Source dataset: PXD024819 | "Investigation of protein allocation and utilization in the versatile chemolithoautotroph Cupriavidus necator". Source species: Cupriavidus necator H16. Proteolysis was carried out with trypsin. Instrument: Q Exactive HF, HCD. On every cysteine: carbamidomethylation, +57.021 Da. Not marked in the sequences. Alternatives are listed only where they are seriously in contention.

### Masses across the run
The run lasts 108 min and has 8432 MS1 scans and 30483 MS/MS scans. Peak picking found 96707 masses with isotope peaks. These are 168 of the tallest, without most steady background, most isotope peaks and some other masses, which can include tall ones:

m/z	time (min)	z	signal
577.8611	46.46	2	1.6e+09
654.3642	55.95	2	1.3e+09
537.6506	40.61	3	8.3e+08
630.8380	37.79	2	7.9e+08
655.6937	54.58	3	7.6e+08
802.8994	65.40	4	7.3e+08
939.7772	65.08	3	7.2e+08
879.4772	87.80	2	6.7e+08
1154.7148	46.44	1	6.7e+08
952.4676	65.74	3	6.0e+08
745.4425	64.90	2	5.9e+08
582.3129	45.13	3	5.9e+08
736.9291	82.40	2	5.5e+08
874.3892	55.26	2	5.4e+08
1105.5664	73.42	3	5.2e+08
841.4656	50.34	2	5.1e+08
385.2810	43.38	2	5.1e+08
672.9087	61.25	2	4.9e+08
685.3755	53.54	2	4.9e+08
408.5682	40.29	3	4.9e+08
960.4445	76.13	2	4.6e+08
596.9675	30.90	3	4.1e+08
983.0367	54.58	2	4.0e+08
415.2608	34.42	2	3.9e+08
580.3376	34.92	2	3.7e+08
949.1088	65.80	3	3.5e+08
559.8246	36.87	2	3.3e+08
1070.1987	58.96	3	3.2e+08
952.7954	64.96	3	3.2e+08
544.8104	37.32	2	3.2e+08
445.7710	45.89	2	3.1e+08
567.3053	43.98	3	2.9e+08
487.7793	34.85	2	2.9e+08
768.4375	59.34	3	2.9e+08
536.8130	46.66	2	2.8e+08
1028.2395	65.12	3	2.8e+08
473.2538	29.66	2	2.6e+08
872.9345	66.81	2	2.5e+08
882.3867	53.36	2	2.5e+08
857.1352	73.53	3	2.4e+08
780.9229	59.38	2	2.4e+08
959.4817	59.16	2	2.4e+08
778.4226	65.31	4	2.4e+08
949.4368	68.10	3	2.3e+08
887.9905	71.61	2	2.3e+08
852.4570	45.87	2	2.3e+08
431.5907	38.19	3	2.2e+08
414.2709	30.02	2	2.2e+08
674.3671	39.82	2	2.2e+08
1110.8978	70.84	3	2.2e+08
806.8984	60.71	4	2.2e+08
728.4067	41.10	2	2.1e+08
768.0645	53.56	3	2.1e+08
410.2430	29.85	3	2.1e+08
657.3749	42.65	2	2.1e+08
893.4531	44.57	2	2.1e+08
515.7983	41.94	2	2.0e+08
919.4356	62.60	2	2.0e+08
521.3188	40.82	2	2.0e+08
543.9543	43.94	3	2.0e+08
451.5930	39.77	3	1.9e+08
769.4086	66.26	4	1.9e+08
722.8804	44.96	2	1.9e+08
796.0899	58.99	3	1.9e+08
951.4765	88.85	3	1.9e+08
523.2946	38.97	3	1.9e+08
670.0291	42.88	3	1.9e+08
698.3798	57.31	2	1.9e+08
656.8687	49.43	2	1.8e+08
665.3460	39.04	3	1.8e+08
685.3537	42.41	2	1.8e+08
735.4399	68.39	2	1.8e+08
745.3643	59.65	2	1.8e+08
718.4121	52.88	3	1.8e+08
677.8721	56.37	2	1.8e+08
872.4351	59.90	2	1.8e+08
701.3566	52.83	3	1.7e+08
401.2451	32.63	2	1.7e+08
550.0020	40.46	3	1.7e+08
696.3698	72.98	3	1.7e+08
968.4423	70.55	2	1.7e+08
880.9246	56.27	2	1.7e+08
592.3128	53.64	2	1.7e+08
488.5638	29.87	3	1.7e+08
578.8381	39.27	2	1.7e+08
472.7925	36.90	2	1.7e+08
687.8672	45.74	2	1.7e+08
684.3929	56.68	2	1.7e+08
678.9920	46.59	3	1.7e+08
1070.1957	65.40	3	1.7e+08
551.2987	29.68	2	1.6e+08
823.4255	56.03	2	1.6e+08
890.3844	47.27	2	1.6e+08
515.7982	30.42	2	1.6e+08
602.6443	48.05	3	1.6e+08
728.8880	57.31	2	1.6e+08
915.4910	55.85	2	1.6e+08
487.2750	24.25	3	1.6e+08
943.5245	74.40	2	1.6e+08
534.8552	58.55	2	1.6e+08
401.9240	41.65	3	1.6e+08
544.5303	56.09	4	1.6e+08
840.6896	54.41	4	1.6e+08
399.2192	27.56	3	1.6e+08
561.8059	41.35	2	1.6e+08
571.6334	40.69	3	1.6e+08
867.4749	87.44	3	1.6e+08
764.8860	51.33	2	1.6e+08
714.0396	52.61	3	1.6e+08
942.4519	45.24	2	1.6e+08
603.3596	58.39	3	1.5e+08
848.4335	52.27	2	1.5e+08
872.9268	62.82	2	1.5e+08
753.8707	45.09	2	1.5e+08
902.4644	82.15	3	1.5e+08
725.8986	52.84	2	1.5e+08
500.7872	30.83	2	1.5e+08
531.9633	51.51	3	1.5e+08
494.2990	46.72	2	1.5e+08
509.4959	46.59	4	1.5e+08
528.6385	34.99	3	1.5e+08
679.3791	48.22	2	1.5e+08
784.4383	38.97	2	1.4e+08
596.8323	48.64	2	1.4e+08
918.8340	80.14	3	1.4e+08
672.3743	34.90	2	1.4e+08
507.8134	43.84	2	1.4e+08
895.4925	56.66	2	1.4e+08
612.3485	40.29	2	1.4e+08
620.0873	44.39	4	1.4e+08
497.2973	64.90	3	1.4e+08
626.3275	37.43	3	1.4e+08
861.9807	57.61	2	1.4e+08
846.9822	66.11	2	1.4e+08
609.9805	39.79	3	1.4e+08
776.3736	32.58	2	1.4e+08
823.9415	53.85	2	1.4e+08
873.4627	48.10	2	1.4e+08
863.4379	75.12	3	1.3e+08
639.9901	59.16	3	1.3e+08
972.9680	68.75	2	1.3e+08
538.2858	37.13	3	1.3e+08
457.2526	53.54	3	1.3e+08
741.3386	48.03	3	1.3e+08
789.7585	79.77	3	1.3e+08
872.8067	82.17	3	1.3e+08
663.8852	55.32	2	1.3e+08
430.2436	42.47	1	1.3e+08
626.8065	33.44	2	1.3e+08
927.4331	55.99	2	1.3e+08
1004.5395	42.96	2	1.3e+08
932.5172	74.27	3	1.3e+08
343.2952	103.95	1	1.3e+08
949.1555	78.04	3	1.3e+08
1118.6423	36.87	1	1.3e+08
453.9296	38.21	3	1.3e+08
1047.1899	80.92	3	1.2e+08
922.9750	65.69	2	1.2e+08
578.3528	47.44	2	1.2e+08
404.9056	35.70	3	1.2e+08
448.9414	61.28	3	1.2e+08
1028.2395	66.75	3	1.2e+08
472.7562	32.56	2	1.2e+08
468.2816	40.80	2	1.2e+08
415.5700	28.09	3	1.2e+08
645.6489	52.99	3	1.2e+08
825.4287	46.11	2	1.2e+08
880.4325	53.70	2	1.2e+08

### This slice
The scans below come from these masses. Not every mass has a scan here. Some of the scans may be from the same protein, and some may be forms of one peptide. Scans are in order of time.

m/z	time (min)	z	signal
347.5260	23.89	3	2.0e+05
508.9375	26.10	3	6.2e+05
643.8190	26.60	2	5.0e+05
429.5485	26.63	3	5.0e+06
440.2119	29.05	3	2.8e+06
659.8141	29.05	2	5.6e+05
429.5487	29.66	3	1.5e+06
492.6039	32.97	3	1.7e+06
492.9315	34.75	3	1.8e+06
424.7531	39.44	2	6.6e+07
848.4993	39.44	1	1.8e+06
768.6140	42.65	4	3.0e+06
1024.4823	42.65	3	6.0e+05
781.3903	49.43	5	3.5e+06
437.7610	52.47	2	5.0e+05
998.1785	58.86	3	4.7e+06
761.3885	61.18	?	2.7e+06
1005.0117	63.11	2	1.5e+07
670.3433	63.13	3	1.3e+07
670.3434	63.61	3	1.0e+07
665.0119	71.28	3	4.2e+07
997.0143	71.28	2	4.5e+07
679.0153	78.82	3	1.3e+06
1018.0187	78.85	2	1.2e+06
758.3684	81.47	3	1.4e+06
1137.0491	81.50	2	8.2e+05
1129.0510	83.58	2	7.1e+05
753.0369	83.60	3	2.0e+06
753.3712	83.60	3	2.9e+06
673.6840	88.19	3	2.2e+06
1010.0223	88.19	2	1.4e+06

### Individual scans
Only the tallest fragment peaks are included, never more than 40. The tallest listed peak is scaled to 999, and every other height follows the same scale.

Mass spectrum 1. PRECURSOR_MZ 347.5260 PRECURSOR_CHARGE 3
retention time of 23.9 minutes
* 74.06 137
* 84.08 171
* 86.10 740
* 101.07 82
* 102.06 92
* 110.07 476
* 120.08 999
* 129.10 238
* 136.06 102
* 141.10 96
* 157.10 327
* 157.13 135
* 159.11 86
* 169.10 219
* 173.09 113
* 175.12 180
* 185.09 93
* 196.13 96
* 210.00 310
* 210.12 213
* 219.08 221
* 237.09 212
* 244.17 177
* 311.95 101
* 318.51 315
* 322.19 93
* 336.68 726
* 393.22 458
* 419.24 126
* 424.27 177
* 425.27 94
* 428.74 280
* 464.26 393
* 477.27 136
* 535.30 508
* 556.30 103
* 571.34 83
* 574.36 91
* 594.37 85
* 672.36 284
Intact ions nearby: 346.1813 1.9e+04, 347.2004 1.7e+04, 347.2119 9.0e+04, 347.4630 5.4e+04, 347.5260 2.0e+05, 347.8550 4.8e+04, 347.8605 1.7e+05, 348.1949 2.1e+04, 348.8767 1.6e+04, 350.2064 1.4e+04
First choice: SPAIHAAFAR [almost certain]
Ion assignments:
y1: 175.12
y3: 393.22
y4: 464.26
y5: 535.30
y6: 672.36
y6^2: 336.68
y8^2: 428.74
y9^2: 477.27
y9^3: 318.51
b2: 185.09
a2: 157.10
int PA-CO: 141.10
int PA: 169.10
int AIH: 322.19
int PAIH: 419.24
imm L/I: 86.10
imm H: 110.07
imm F: 120.08

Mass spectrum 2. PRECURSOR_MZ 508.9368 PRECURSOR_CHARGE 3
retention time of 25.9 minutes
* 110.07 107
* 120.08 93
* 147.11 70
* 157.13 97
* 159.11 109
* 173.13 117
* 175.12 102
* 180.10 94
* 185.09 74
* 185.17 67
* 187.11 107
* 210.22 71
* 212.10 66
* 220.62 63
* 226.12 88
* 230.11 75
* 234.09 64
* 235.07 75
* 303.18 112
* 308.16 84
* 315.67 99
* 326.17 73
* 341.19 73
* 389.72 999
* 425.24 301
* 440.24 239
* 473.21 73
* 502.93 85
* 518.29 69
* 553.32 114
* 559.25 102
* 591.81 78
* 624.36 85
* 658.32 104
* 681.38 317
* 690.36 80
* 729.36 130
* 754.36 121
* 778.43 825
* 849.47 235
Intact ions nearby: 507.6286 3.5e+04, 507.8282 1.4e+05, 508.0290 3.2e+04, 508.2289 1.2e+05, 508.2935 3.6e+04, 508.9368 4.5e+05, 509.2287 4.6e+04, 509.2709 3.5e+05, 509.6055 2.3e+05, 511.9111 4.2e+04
First choice: QTLM[+15.9949]SVAPGALHQR [almost certain]
Ion assignments:
y1: 175.12
y2: 303.18
y3: 440.24
y3^2: 220.62
y4: 553.32
y5: 624.36
y6: 681.38
y6^2: 341.19
y7: 778.43
y7^2: 389.72
y8: 849.47
y8^2: 425.24
y10^2: 518.29
y11^2: 591.81
b2: 230.11
y13-NH3^2: 690.36
b2-H2O: 212.10
b3-NH3: 326.17
b4-NH3: 473.21
b5-H2O: 559.25
b6-H2O: 658.32
b7-H2O: 729.36
prec-H2O^3: 502.93
int SV-CO: 159.11
int SV: 187.11
int APG: 226.12
int M[+15.9949]S: 235.07
imm H: 110.07

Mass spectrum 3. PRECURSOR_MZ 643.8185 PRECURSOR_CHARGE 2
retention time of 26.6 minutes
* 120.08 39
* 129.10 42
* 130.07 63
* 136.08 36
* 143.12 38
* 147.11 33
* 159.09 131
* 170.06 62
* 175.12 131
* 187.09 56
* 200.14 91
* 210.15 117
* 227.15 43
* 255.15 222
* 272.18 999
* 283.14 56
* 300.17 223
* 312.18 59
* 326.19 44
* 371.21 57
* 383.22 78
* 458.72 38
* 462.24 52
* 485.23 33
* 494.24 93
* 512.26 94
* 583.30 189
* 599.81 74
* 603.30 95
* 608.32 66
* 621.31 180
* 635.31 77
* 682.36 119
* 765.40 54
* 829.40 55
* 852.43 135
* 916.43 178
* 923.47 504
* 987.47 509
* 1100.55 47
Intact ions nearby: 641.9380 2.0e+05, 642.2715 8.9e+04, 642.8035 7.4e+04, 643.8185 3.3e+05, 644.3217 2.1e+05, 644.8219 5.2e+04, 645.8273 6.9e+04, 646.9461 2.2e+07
First choice: WIASM[+15.9949]VAEAHR [almost certain]
Ion assignments:
y1: 175.12
y2: 312.18
y3: 383.22
y4: 512.26
y5: 583.30
y6: 682.36
y7: 829.40
y8: 916.43
y8^2: 458.72
y9: 987.47
y9^2: 494.24
y10: 1100.55
b2: 300.17
b3: 371.21
y5-H2O^2: 283.14
y7-CH4SO: 765.40
y8-CH4SO: 852.43
y9-CH4SO: 923.47
y9-CH4SO^2: 462.24
y9-H2O^2: 485.23
a2: 272.18
prec-NH3^2: 635.31
imm W: 159.09

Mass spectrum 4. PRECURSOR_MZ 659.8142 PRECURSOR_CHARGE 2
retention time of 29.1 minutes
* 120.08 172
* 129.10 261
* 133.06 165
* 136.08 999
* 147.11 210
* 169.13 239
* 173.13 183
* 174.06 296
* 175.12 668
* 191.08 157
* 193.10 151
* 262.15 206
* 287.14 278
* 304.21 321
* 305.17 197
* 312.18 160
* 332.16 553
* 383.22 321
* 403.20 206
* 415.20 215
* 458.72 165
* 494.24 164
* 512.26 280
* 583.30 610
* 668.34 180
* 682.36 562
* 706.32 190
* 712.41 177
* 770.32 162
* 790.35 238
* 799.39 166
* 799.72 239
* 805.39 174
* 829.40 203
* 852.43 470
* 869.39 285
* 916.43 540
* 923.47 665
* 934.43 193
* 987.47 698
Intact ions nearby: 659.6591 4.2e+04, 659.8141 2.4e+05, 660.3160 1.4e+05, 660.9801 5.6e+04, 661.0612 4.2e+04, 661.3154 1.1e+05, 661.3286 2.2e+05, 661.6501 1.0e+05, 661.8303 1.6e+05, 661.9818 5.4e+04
Relative to scan 3, the neutral mass is about 31.99 Da heavier. Shared peaks include that scan's y4, y5, y6, y7, y8, y8^2, y9 and y9^2. Moved by the same mass: scan 3's b2 to 332.16, b3 to 403.20.
First choice: W[+31.9898]IASM[+15.9949]VAEAHR [highly likely]
Ion assignments:
y1: 175.12
y2: 312.18
y3: 383.22
y4: 512.26
y5: 583.30
y6: 682.36
y7: 829.40
y7^2: 415.20
y8: 916.43
y8^2: 458.72
y9: 987.47
y9^2: 494.24
b2: 332.16
b3: 403.20
y8-CH4SO: 852.43
y9-CH4SO: 923.47
a1: 191.08

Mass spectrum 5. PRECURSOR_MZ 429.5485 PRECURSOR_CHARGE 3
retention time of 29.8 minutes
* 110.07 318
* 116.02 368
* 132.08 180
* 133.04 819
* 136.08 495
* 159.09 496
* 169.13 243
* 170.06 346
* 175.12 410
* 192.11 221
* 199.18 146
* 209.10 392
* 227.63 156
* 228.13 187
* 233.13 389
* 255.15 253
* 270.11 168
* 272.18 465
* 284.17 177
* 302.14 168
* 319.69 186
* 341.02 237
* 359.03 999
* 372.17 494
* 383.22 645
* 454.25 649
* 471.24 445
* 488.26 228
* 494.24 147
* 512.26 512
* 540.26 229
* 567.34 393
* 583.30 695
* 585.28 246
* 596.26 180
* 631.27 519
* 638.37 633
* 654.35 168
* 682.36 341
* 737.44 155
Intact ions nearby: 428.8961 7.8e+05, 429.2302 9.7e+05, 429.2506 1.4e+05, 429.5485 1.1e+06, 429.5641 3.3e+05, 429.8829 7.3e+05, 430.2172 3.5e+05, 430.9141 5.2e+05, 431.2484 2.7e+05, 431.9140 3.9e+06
The same neutral mass as scan 3, at another charge, but 3 min later. Shared peaks include scan 3's y1, y3, y4, y5, y6 and y9^2.
First choice: WIASM[+15.9949]VAEAHR [almost certain]
Ion assignments:
y1: 175.12
y3: 383.22
y3^2: 192.11
y4: 512.26
y5: 583.30
y6: 682.36
y9^2: 494.24
a2: 272.18
imm H: 110.07
imm W: 159.09
Apparently also in the isolation window: M[+15.9949]LDTAVALAHAR, charge 3, m/z 428.90; its peaks: y4 454.25, y5 567.34, y6 638.37, y7 737.44

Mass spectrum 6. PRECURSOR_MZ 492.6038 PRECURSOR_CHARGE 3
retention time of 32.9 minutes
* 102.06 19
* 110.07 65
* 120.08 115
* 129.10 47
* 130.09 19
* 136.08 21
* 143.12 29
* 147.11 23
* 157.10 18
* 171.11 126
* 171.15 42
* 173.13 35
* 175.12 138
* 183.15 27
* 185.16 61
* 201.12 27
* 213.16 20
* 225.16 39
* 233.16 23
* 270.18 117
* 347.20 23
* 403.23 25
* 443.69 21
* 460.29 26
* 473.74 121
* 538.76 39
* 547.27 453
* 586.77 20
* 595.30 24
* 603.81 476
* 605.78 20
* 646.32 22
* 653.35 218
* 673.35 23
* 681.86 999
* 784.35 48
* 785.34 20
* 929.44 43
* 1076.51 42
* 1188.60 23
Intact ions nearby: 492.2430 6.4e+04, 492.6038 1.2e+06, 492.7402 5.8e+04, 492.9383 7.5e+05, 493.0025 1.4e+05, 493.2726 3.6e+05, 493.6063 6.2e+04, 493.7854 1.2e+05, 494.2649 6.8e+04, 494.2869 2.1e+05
First choice: IGVIFGSRNEVER [almost certain]
Ion assignments:
y1: 175.12
y3: 403.23
y5: 646.32
y8^2: 473.74
y9^2: 547.27
y10^2: 603.81
y11^2: 653.35
y12^2: 681.86
b2: 171.11
b3: 270.18
y8-NH3: 929.44
y9-NH3: 1076.51
y9-NH3^2: 538.76
y10-H2O: 1188.60
y10-NH3^2: 595.30
y12-NH3^2: 673.35
a2: 143.12
int GV-CO: 129.10
int GV: 157.10
int VI-CO: 185.16
int VI: 213.16
imm E: 102.06
imm F: 120.08

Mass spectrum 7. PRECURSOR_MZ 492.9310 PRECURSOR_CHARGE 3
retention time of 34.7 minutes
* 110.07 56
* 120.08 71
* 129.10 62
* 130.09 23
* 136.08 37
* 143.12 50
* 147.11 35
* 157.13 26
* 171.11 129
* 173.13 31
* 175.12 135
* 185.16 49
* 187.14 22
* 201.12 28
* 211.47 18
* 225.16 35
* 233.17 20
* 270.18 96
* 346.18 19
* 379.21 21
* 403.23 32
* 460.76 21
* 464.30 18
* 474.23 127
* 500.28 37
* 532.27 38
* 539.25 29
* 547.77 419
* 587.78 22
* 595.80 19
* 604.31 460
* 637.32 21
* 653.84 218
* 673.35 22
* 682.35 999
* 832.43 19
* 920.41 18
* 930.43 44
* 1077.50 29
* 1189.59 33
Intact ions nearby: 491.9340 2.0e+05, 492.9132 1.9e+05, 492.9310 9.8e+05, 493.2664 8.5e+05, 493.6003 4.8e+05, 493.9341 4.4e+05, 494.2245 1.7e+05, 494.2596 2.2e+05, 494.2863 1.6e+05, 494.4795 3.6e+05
Relative to scan 6, the neutral mass is about 0.98 Da heavier. The peaks in common include scan 6's b2, b3, y1 and y3. Moved by the same mass, divided by the ion's charge: scan 6's y8^2 to 474.23, y9^2 to 547.77, y10^2 to 604.31, y11^2 to 653.84, y12^2 to 682.35.
First choice: IGVIFGSRN[+0.9840]EVER [highly likely]
Ion assignments:
y1: 175.12
y3: 403.23
y4: 532.27
y8^2: 474.23
y9^2: 547.77
y10^2: 604.31
y11^2: 653.84
y12^2: 682.35
b2: 171.11
b3: 270.18
y8-NH3: 930.43
y9-NH3: 1077.50
y9-NH3^2: 539.25
y10-H2O: 1189.59
y10-NH3^2: 595.80
y12-H2O^2: 673.35
a2: 143.12
imm F: 120.08

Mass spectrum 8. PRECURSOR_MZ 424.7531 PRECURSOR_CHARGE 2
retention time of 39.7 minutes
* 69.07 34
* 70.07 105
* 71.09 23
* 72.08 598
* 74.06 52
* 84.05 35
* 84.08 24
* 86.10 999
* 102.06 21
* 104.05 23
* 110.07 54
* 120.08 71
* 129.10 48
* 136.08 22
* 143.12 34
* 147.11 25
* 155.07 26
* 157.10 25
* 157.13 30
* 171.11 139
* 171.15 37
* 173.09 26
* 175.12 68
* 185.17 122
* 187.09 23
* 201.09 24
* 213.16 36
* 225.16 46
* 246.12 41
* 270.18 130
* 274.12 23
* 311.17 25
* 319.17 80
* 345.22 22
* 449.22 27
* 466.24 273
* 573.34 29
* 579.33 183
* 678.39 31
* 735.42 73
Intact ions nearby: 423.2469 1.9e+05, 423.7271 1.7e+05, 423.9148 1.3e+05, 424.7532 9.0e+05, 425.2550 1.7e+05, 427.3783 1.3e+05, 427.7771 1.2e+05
Relative to scan 6, the neutral mass is about 627.30 Da lighter. Recurring here: that scan's b2, b3 and y1.
First choice: IGVIFGSR [almost certain]
Ion assignments:
y1: 175.12
y3: 319.17
y4: 466.24
y5: 579.33
y6: 678.39
y7: 735.42
b2: 171.11
b3: 270.18
y4-NH3: 449.22
a2: 143.12
int GV-CO: 129.10
int GV: 157.10
int VI-CO: 185.17
int VI: 213.16
imm V: 72.08
imm L/I: 86.10
imm F: 120.08

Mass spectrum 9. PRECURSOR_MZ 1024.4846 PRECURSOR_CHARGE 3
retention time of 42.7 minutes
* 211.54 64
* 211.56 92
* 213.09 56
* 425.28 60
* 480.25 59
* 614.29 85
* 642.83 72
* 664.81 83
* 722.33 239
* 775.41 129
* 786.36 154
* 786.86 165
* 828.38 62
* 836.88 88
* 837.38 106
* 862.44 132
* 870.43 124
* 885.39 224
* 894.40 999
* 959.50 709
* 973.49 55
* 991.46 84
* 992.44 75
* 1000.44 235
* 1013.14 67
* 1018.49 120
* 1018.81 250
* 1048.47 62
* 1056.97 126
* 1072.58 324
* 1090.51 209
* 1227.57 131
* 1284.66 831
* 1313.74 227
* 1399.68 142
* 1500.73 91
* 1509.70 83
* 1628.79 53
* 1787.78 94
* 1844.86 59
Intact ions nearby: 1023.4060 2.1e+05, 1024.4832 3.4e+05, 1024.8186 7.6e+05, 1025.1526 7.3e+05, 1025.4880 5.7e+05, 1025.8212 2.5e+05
First choice: NEVERIEGYHTDQTDPDLPSPLFNER [highly likely]
Ion assignments:
y6: 775.41
y7: 862.44
y8: 959.50
y8^2: 480.25
y9: 1072.58
y11: 1284.66
y11^2: 642.83
y12: 1399.68
y13: 1500.73
y14: 1628.79
y16: 1844.86
y17^2: 991.46
b7: 870.43
b9: 1090.51
b10: 1227.57
b10^2: 614.29
b11^2: 664.81
b12^2: 722.33
b13^2: 786.36
b14^2: 836.88
b15: 1787.78
b15^2: 894.40
b17^2: 1000.44
b18^2: 1056.97
b15-H2O^2: 885.39
b18-NH3^2: 1048.47
prec-H2O^3: 1018.49
prec-NH3^3: 1018.81
int DP: 213.09
b13^2 isotope: 786.86
b14^2 isotope: 837.38

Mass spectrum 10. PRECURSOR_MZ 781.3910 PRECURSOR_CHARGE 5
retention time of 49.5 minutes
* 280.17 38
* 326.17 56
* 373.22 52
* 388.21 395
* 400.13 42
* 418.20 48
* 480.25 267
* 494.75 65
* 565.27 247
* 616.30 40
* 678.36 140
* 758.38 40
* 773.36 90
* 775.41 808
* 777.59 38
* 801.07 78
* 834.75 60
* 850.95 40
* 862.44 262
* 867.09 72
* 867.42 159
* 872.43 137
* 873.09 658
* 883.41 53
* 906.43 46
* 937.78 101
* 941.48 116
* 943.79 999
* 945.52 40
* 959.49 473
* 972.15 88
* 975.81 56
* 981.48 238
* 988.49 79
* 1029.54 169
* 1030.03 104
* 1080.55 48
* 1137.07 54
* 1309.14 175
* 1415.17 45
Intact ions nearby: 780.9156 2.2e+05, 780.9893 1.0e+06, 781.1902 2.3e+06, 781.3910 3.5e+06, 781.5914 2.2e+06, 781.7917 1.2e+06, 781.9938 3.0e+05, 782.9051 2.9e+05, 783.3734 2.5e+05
First choice: IGVIFGSRNEVERIEGYHTDQTDPDLPSPLFNER picked at isotope +2 [highly likely]
Ion assignments:
y3: 418.20
y4: 565.27
y5: 678.36
y6: 775.41
y6^2: 388.21
y7: 862.44
y8: 959.49
y8^2: 480.25
y22^3: 867.42
b20^2: 1137.07
b20^3: 758.38
b21^3: 801.07
b22^3: 834.75
b23^2: 1309.14
b23^3: 873.09
b25^2: 1415.17
b25^3: 943.79
b26^3: 981.48
y8-H2O: 941.48
prec-NH3^5: 777.59
int PDL: 326.17

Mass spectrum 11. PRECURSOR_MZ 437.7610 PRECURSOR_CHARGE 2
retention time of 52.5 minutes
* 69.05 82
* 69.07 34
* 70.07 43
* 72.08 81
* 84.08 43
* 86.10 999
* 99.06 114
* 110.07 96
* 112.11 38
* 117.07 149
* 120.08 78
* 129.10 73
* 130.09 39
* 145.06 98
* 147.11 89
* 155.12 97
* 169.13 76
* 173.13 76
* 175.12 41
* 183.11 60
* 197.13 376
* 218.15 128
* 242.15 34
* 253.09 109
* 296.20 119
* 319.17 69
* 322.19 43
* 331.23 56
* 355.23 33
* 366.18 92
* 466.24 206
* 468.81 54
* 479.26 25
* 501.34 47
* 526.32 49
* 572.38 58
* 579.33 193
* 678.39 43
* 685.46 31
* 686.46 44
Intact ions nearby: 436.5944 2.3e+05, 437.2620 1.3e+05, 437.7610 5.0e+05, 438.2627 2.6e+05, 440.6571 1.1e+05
Against scan 8, the neutral mass is about 26.02 Da heavier. The peaks in common include scan 8's y1, y3, y4, y5 and y6. Moved by the same mass: scan 8's b2 to 197.13, b3 to 296.20.
First choice: [+26.0157]-IGVIFGSR [highly likely]
Ion assignments:
y1: 175.12
y3: 319.17
y4: 466.24
y5: 579.33
y6: 678.39
b2: 197.13
b3: 296.20
a1: 112.11
a2: 169.13
int GS-CO: 117.07
int GS: 145.06
imm V: 72.08
imm L/I: 86.10
imm F: 120.08

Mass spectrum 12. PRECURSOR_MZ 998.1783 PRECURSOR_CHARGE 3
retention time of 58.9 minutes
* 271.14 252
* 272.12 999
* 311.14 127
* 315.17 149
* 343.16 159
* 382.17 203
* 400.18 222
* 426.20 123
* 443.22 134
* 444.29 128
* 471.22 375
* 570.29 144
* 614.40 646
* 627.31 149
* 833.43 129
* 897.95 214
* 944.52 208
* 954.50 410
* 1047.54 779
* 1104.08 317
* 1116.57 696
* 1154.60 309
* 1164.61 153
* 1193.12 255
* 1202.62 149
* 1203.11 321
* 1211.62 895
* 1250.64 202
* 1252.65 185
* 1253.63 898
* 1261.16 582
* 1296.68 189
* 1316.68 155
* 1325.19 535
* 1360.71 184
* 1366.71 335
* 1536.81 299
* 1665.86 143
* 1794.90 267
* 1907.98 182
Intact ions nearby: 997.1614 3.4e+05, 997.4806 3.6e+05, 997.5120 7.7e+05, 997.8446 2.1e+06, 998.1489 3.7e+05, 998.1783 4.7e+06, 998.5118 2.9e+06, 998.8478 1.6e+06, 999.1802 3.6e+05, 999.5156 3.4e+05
First choice: AEAAGAVNTLWIEEGLIHGDNTDGIGLVR picked at isotope +1 [almost certain]
Ion assignments:
y4: 444.29
y6: 614.40
y9: 944.52
y11: 1116.57
y12: 1253.63
y12^2: 627.31
y13: 1366.71
y15: 1536.81
y16: 1665.86
y16^2: 833.43
y17: 1794.90
y17^2: 897.95
y18: 1907.98
y18^2: 954.50
y19^2: 1047.54
y20^2: 1104.08
y21^2: 1154.60
y22^2: 1211.62
y23^2: 1261.16
y24^2: 1296.68
y25^2: 1325.19
y26^2: 1360.71
b3: 272.12
b4: 343.16
b5: 400.18
b6: 471.22
b7: 570.29
y22-H2O^2: 1202.62
y22-NH3^2: 1203.11
y23-NH3^2: 1252.65
y25-NH3^2: 1316.68
b5-H2O: 382.17
a4: 315.17
a6: 443.22
int AAGA: 271.14

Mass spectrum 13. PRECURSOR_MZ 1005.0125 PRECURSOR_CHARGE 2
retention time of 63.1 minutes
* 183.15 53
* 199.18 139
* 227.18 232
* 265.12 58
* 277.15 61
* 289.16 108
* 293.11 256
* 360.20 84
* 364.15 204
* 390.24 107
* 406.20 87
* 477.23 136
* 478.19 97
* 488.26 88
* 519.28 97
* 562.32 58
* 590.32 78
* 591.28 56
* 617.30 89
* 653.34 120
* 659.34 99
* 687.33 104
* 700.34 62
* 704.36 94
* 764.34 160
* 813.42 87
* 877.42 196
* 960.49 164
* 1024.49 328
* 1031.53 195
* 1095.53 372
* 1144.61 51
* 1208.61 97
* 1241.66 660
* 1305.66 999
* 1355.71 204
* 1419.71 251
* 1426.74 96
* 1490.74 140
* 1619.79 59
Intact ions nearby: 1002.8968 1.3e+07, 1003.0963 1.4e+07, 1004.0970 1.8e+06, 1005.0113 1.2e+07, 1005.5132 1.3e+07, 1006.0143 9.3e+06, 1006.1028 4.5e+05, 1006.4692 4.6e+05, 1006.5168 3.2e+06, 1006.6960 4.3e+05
First choice: LLYEANPIAFLM[+15.9949]EQAGGR [almost certain]
Ion assignments:
y3: 289.16
y4: 360.20
y5: 488.26
y6: 617.30
y7: 764.34
y8: 877.42
y9: 1024.49
y10: 1095.53
y11: 1208.61
y12: 1305.66
y12^2: 653.34
y13: 1419.71
y14: 1490.74
y15: 1619.79
b2: 227.18
b3: 390.24
b4: 519.28
b5: 590.32
b6: 704.36
y7-CH4SO: 700.34
y8-CH4SO: 813.42
y9-CH4SO: 960.49
y10-CH4SO: 1031.53
y11-CH4SO: 1144.61
y12-CH4SO: 1241.66
y13-CH4SO: 1355.71
y14-CH4SO: 1426.74
b6-NH3: 687.33
a2: 199.18
a5: 562.32
int YE-CO: 265.12
int LY: 277.15
int YE: 293.11
int YEA: 364.15
int LYE: 406.20
int LYEA: 477.23
int YEAN: 478.19

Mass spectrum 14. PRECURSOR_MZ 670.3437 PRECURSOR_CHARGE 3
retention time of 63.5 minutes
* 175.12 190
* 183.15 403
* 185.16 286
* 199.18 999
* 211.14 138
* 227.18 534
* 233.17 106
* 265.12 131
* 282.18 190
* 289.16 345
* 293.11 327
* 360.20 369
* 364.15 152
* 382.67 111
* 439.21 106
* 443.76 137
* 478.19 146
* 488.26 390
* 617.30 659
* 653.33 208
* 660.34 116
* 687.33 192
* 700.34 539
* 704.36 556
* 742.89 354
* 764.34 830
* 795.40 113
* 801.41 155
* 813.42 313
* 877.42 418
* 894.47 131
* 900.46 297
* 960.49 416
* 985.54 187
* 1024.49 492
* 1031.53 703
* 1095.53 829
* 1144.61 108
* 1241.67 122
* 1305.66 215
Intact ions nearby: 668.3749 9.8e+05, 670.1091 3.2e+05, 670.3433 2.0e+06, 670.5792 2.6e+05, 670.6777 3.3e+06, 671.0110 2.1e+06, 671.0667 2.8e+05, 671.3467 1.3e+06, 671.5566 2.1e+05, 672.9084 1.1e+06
Same neutral mass as scan 13, in a different charge state and at about the same time. Shared peaks include that scan's y5, y6, y7, y8, y9, y10, y12 and y12^2.
First choice: LLYEANPIAFLM[+15.9949]EQAGGR [almost certain]
Ion assignments:
y1: 175.12
y3: 289.16
y4: 360.20
y5: 488.26
y6: 617.30
y7: 764.34
y7^2: 382.67
y8: 877.42
y8^2: 439.21
y9: 1024.49
y10: 1095.53
y12: 1305.66
y12^2: 653.33
b2: 227.18
b6: 704.36
b7: 801.41
b9: 985.54
y7-CH4SO: 700.34
y8-CH4SO: 813.42
y9-CH4SO: 960.49
y10-CH4SO: 1031.53
y11-CH4SO: 1144.61
y12-CH4SO: 1241.67
b6-NH3: 687.33
a2: 199.18
int PI-CO: 183.15
int PI: 211.14
int YE-CO: 265.12
int PIA: 282.18
int YE: 293.11
int YEA: 364.15
int YEAN: 478.19

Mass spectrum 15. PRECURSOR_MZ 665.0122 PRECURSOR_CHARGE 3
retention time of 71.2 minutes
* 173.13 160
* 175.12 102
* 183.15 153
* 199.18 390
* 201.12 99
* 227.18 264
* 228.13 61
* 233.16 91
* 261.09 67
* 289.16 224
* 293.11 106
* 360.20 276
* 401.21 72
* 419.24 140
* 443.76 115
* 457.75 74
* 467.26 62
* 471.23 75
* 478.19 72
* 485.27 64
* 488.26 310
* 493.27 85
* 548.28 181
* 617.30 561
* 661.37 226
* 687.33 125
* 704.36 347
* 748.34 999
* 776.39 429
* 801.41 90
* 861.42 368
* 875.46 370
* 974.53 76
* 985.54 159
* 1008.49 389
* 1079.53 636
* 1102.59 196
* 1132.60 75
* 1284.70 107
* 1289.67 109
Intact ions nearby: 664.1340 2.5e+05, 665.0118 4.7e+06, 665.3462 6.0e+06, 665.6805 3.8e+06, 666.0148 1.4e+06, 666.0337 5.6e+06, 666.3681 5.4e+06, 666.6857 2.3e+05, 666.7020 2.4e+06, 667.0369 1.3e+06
Compared with scan 14, this peptide measures about 15.99 Da lighter. Shared peaks include scan 14's b6, b7, b9, y1, y3, y4, y5 and y6. Moved by the same mass: scan 14's y7 to 748.34, y8 to 861.42, y9 to 1008.49, y10 to 1079.53, y12 to 1289.67.
First choice: LLYEANPIAFLMEQAGGR [almost certain]
Ion assignments:
y1: 175.12
y3: 289.16
y4: 360.20
y5: 488.26
y6: 617.30
y7: 748.34
y8: 861.42
y9: 1008.49
y10: 1079.53
y12: 1289.67
b2: 227.18
b6: 704.36
b7: 801.41
b9: 985.54
b10: 1132.60
y5-NH3: 471.23
b6-NH3: 687.33
a2: 199.18
int ME: 261.09
int YE: 293.11
int YEAN: 478.19

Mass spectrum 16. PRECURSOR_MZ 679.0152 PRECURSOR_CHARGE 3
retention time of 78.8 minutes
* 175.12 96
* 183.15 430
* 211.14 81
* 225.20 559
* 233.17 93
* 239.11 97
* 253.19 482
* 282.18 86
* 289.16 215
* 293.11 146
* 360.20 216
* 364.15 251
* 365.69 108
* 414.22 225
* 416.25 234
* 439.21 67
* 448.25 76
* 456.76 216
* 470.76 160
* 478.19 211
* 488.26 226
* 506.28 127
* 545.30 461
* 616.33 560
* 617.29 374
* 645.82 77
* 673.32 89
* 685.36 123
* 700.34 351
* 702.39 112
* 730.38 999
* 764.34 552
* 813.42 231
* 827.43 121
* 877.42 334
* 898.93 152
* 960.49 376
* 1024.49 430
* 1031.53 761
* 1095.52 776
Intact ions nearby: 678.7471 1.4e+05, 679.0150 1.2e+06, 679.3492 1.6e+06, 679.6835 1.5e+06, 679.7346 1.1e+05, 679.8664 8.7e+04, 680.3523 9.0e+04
Against scan 13, this peptide measures about 26.01 Da heavier. Shared peaks include that scan's y3, y4, y5, y7, y8, y9 and y10. Shifted by that mass: scan 13's b2 to 253.19, b3 to 416.25, b4 to 545.30, b5 to 616.33, b6 to 730.38.
First choice: [+26.0157]-LLYEANPIAFLM[+15.9949]EQAGGR [highly likely]
Ion assignments:
y1: 175.12
y3: 289.16
y4: 360.20
y5: 488.26
y7: 764.34
y8: 877.42
y8^2: 439.21
y9: 1024.49
y10: 1095.52
b2: 253.19
b3: 416.25
b4: 545.30
b5: 616.33
b6: 730.38
b7: 827.43
y7-CH4SO: 700.34
y8-CH4SO: 813.42
y9-CH4SO: 960.49
y10-CH4SO: 1031.53
a2: 225.20
a6: 702.39
int PI-CO: 183.15
int PI: 211.14
int PIA: 282.18
int YE: 293.11
int YEA: 364.15
int YEAN: 478.19

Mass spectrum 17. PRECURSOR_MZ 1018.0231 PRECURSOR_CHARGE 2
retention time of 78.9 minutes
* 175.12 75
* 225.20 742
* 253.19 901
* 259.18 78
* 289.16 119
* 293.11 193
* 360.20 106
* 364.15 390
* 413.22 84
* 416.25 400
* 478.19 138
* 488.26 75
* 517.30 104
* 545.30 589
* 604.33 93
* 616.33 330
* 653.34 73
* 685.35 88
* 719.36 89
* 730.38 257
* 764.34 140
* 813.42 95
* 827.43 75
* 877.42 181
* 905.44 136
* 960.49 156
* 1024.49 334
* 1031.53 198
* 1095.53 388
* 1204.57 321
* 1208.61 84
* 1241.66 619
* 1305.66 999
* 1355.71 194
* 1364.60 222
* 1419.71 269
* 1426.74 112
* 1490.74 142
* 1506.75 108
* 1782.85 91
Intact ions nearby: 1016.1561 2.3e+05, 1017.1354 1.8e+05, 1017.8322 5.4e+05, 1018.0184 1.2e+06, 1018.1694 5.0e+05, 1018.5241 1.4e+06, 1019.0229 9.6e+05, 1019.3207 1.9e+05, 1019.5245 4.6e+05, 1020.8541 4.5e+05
Same neutral mass as scan 16, at another charge and at about the same time. The peaks in common include that scan's y1, y3, y4, y5, y7, y8, y9 and y10.
First choice: [+26.0157]-LLYEANPIAFLM[+15.9949]EQAGGR [highly likely]
Ion assignments:
y1: 175.12
y3: 289.16
y4: 360.20
y5: 488.26
y7: 764.34
y8: 877.42
y9: 1024.49
y10: 1095.53
y11: 1208.61
y12: 1305.66
y12^2: 653.34
y13: 1419.71
y14: 1490.74
y16: 1782.85
b2: 253.19
b3: 416.25
b4: 545.30
b5: 616.33
b6: 730.38
b7: 827.43
y8-CH4SO: 813.42
y9-CH4SO: 960.49
y10-CH4SO: 1031.53
y12-CH4SO: 1241.66
y13-CH4SO: 1355.71
y14-CH4SO: 1426.74
a2: 225.20
a4: 517.30
int YE: 293.11
int YEA: 364.15
int YEAN: 478.19

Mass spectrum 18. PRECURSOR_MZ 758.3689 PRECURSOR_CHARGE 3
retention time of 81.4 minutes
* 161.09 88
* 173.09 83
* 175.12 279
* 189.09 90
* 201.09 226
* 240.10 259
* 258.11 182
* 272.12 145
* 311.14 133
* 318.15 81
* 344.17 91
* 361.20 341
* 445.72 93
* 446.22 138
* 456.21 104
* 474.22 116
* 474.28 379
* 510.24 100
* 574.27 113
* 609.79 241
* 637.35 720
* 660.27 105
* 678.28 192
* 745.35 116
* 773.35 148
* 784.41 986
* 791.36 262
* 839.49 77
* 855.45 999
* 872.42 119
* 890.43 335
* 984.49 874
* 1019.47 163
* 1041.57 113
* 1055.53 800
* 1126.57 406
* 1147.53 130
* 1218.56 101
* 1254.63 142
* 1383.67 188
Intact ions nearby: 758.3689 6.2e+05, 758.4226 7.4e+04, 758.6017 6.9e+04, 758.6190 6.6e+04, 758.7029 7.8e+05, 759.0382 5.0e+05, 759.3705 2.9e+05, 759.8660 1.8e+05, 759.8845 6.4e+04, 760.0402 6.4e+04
First choice: TSDGLGM[+15.9949]LVEQAAEAFYIWR [almost certain]
Ion assignments:
y1: 175.12
y2: 361.20
y3: 474.28
y4: 637.35
y5: 784.41
y6: 855.45
y7: 984.49
y8: 1055.53
y9: 1126.57
y10: 1254.63
y11: 1383.67
b2: 189.09
b5: 474.22
b7: 678.28
b8: 791.36
b9: 890.43
b10: 1019.47
b11: 1147.53
b12: 1218.56
y2-NH3: 344.17
b5-H2O: 456.21
b7-H2O: 660.27
b8-H2O: 773.35
b9-H2O: 872.42
a2: 161.09
a5: 446.22
int AE-CO: 173.09
int AE: 201.09
int EQ-H2O: 240.10
int EQ: 258.11
int AAE: 272.12
int LGM[+15.9949]: 318.15

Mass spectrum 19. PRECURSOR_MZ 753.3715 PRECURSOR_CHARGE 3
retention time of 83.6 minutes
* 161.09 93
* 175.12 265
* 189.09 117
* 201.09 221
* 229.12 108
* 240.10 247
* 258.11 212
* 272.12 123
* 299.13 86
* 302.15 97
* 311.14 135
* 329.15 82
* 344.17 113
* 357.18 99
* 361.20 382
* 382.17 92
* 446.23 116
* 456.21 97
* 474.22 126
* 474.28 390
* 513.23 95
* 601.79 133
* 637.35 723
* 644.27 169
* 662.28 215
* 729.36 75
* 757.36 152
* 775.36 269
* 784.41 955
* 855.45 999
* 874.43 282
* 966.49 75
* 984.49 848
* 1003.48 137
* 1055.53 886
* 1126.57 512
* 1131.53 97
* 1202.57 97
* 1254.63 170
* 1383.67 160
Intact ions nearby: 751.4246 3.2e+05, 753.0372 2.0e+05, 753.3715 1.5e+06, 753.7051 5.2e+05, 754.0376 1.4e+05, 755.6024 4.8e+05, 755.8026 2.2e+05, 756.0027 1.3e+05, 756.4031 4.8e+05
First choice: TSDGLGMLVEQAAEAFYIWR picked at isotope +1 [almost certain]
Ion assignments:
y1: 175.12
y2: 361.20
y3: 474.28
y4: 637.35
y5: 784.41
y6: 855.45
y7: 984.49
y8: 1055.53
y9: 1126.57
y10: 1254.63
y11: 1383.67
b2: 189.09
b5: 474.22
b7: 662.28
b8: 775.36
b9: 874.43
b10: 1003.48
b11: 1131.53
b12: 1202.57
y2-NH3: 344.17
y7-H2O: 966.49
b5-H2O: 456.21
b6-H2O: 513.23
b7-H2O: 644.27
b8-H2O: 757.36
a2: 161.09
a5: 446.23
int AE: 201.09
int VE: 229.12
int EQ-H2O: 240.10
int EQ: 258.11
int AAE: 272.12
int LGM: 302.15
int EQA-H2O: 311.14
int EQA: 329.15
int VEQ: 357.18
int AFY: 382.17

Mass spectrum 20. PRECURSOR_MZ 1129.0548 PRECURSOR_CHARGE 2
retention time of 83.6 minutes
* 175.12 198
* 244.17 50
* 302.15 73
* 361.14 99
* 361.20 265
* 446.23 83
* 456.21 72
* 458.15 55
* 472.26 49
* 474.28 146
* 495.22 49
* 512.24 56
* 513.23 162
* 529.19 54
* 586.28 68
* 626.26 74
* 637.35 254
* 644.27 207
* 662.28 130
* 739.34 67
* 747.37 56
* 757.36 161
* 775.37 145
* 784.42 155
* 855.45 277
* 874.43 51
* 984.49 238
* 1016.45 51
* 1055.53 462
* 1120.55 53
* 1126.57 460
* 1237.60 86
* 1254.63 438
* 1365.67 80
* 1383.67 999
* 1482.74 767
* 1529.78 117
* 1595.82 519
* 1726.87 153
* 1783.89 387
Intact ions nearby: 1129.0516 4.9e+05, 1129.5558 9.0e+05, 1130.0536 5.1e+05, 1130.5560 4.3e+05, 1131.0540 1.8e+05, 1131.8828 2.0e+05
Compared with scan 18, this peptide measures about 15.99 Da lighter. Recurring here: scan 18's y4, y5, y6, y7, y8, y9, y10 and y11. Moved by the same mass: that scan's b7 to 662.28, b8 to 775.37, b9 to 874.43.
First choice: TSDGLGMLVEQAAEAFYIWR [almost certain]
Ion assignments:
y1: 175.12
y2: 361.20
y3: 474.28
y4: 637.35
y5: 784.42
y6: 855.45
y7: 984.49
y8: 1055.53
y9: 1126.57
y10: 1254.63
y11: 1383.67
y12: 1482.74
y13: 1595.82
y14: 1726.87
y15: 1783.89
b4: 361.14
b7: 662.28
b8: 775.37
b9: 874.43
y10-NH3: 1237.60
y11-H2O: 1365.67
b5-H2O: 456.21
b6-H2O: 513.23
b7-H2O: 644.27
b8-H2O: 757.36
a8: 747.37
prec-NH3^2: 1120.55
int LGM: 302.15

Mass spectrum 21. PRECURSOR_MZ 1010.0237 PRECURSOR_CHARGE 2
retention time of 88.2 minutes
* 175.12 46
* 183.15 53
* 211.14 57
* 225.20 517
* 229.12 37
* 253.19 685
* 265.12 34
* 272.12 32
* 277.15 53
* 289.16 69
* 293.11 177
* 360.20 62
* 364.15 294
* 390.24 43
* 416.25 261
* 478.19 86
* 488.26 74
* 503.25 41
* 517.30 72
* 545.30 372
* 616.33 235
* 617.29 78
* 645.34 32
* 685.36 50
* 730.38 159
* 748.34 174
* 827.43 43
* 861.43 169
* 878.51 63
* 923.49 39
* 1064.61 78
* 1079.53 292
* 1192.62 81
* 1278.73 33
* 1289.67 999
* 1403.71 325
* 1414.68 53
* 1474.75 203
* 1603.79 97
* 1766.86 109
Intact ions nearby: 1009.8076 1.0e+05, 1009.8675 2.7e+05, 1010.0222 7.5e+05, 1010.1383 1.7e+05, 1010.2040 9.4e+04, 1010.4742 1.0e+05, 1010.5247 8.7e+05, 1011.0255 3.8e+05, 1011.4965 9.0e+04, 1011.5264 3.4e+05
Against scan 16, the neutral mass is about 15.99 Da lighter. Recurring here: scan 16's b4, b5, b6, b7, y1, y3, y4 and y5. Moved by the same mass: scan 16's y7 to 748.34, y8 to 861.43, y10 to 1079.53.
First choice: [+26.0157]-LLYEANPIAFLMEQAGGR [highly likely]
Ion assignments:
y1: 175.12
y3: 289.16
y4: 360.20
y5: 488.26
y7: 748.34
y8: 861.43
y10: 1079.53
y11: 1192.62
y12: 1289.67
y12^2: 645.34
y13: 1403.71
y14: 1474.75
y15: 1603.79
y16: 1766.86
b2: 253.19
b3: 416.25
b4: 545.30
b5: 616.33
b6: 730.38
b7: 827.43
b8-NH3: 923.49
a2: 225.20
a4: 517.30
int PI-CO: 183.15
int PI: 211.14
int YE-CO: 265.12
int LY: 277.15
int YE: 293.11
int YEA: 364.15
int YEAN: 478.19

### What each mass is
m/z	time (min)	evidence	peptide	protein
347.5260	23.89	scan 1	SPAIHAAFAR	aroE
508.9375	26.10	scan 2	QTLM[+15.9949]SVAPGALHQR	fbp2 (or a close relative)
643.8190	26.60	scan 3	WIASM[+15.9949]VAEAHR	fbp2 (or a close relative)
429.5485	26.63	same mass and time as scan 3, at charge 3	WIASM[+15.9949]VAEAHR	fbp2 (or a close relative)
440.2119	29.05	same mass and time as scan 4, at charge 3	W[+31.9898]IASM[+15.9949]VAEAHR	fbp2 (or a close relative)
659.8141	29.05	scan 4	W[+31.9898]IASM[+15.9949]VAEAHR	fbp2 (or a close relative)
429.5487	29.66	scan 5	WIASM[+15.9949]VAEAHR	fbp2 (or a close relative)
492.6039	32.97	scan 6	IGVIFGSRNEVER	fbp2 (or a close relative)
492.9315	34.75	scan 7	IGVIFGSRN[+0.9840]EVER	fbp2 (or a close relative)
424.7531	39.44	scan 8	IGVIFGSR	fbp2 (or a close relative)
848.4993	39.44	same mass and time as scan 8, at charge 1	IGVIFGSR	fbp2 (or a close relative)
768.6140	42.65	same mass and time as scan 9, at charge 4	NEVERIEGYHTDQTDPDLPSPLFNER	fbp2
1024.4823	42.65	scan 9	NEVERIEGYHTDQTDPDLPSPLFNER	fbp2
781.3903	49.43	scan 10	IGVIFGSRNEVERIEGYHTDQTDPDLPSPLFNER picked at isotope +2	fbp2
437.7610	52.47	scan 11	[+26.0157]-IGVIFGSR	fbp2 (or a close relative)
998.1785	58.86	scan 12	AEAAGAVNTLWIEEGLIHGDNTDGIGLVR picked at isotope +1	aroE
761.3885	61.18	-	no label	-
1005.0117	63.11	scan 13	LLYEANPIAFLM[+15.9949]EQAGGR	fbp2 (or a close relative)
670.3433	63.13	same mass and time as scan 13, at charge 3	LLYEANPIAFLM[+15.9949]EQAGGR	fbp2 (or a close relative)
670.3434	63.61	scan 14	LLYEANPIAFLM[+15.9949]EQAGGR	fbp2 (or a close relative)
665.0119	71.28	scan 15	LLYEANPIAFLMEQAGGR	fbp2 (or a close relative)
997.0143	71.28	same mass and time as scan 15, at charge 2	LLYEANPIAFLMEQAGGR	fbp2 (or a close relative)
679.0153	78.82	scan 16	[+26.0157]-LLYEANPIAFLM[+15.9949]EQAGGR	fbp2 (or a close relative)
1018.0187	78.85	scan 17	[+26.0157]-LLYEANPIAFLM[+15.9949]EQAGGR	fbp2 (or a close relative)
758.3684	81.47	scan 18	TSDGLGM[+15.9949]LVEQAAEAFYIWR	aroE
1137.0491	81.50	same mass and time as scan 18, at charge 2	TSDGLGM[+15.9949]LVEQAAEAFYIWR	aroE
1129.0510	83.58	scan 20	TSDGLGMLVEQAAEAFYIWR	aroE
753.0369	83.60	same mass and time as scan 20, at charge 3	TSDGLGMLVEQAAEAFYIWR	aroE
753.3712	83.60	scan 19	TSDGLGMLVEQAAEAFYIWR picked at isotope +1	aroE
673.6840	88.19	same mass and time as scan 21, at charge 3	[+26.0157]-LLYEANPIAFLMEQAGGR	fbp2 (or a close relative)
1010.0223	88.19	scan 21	[+26.0157]-LLYEANPIAFLMEQAGGR	fbp2 (or a close relative)

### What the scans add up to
- Scans 1, 12, 18, 19 and 20: 3 peptides of Shikimate dehydrogenase (NADP(+)) (aroE, Q0K6Y5). These scans cover residues 26-35, 89-117 and 253-272 of its 295 residues.
- Scans 2, 3, 4, 5, 6, 7, 8, 9, 10, 11, 13, 14, 15, 16, 17 and 21: 7 peptides of Fructose-1,6-bisphosphatase class 1 2 (fbp2, P19911). These scans cover residues 252-262, 287-304 and 310-357 of its 364 residues. 5 of the peptides could also come from a close relative.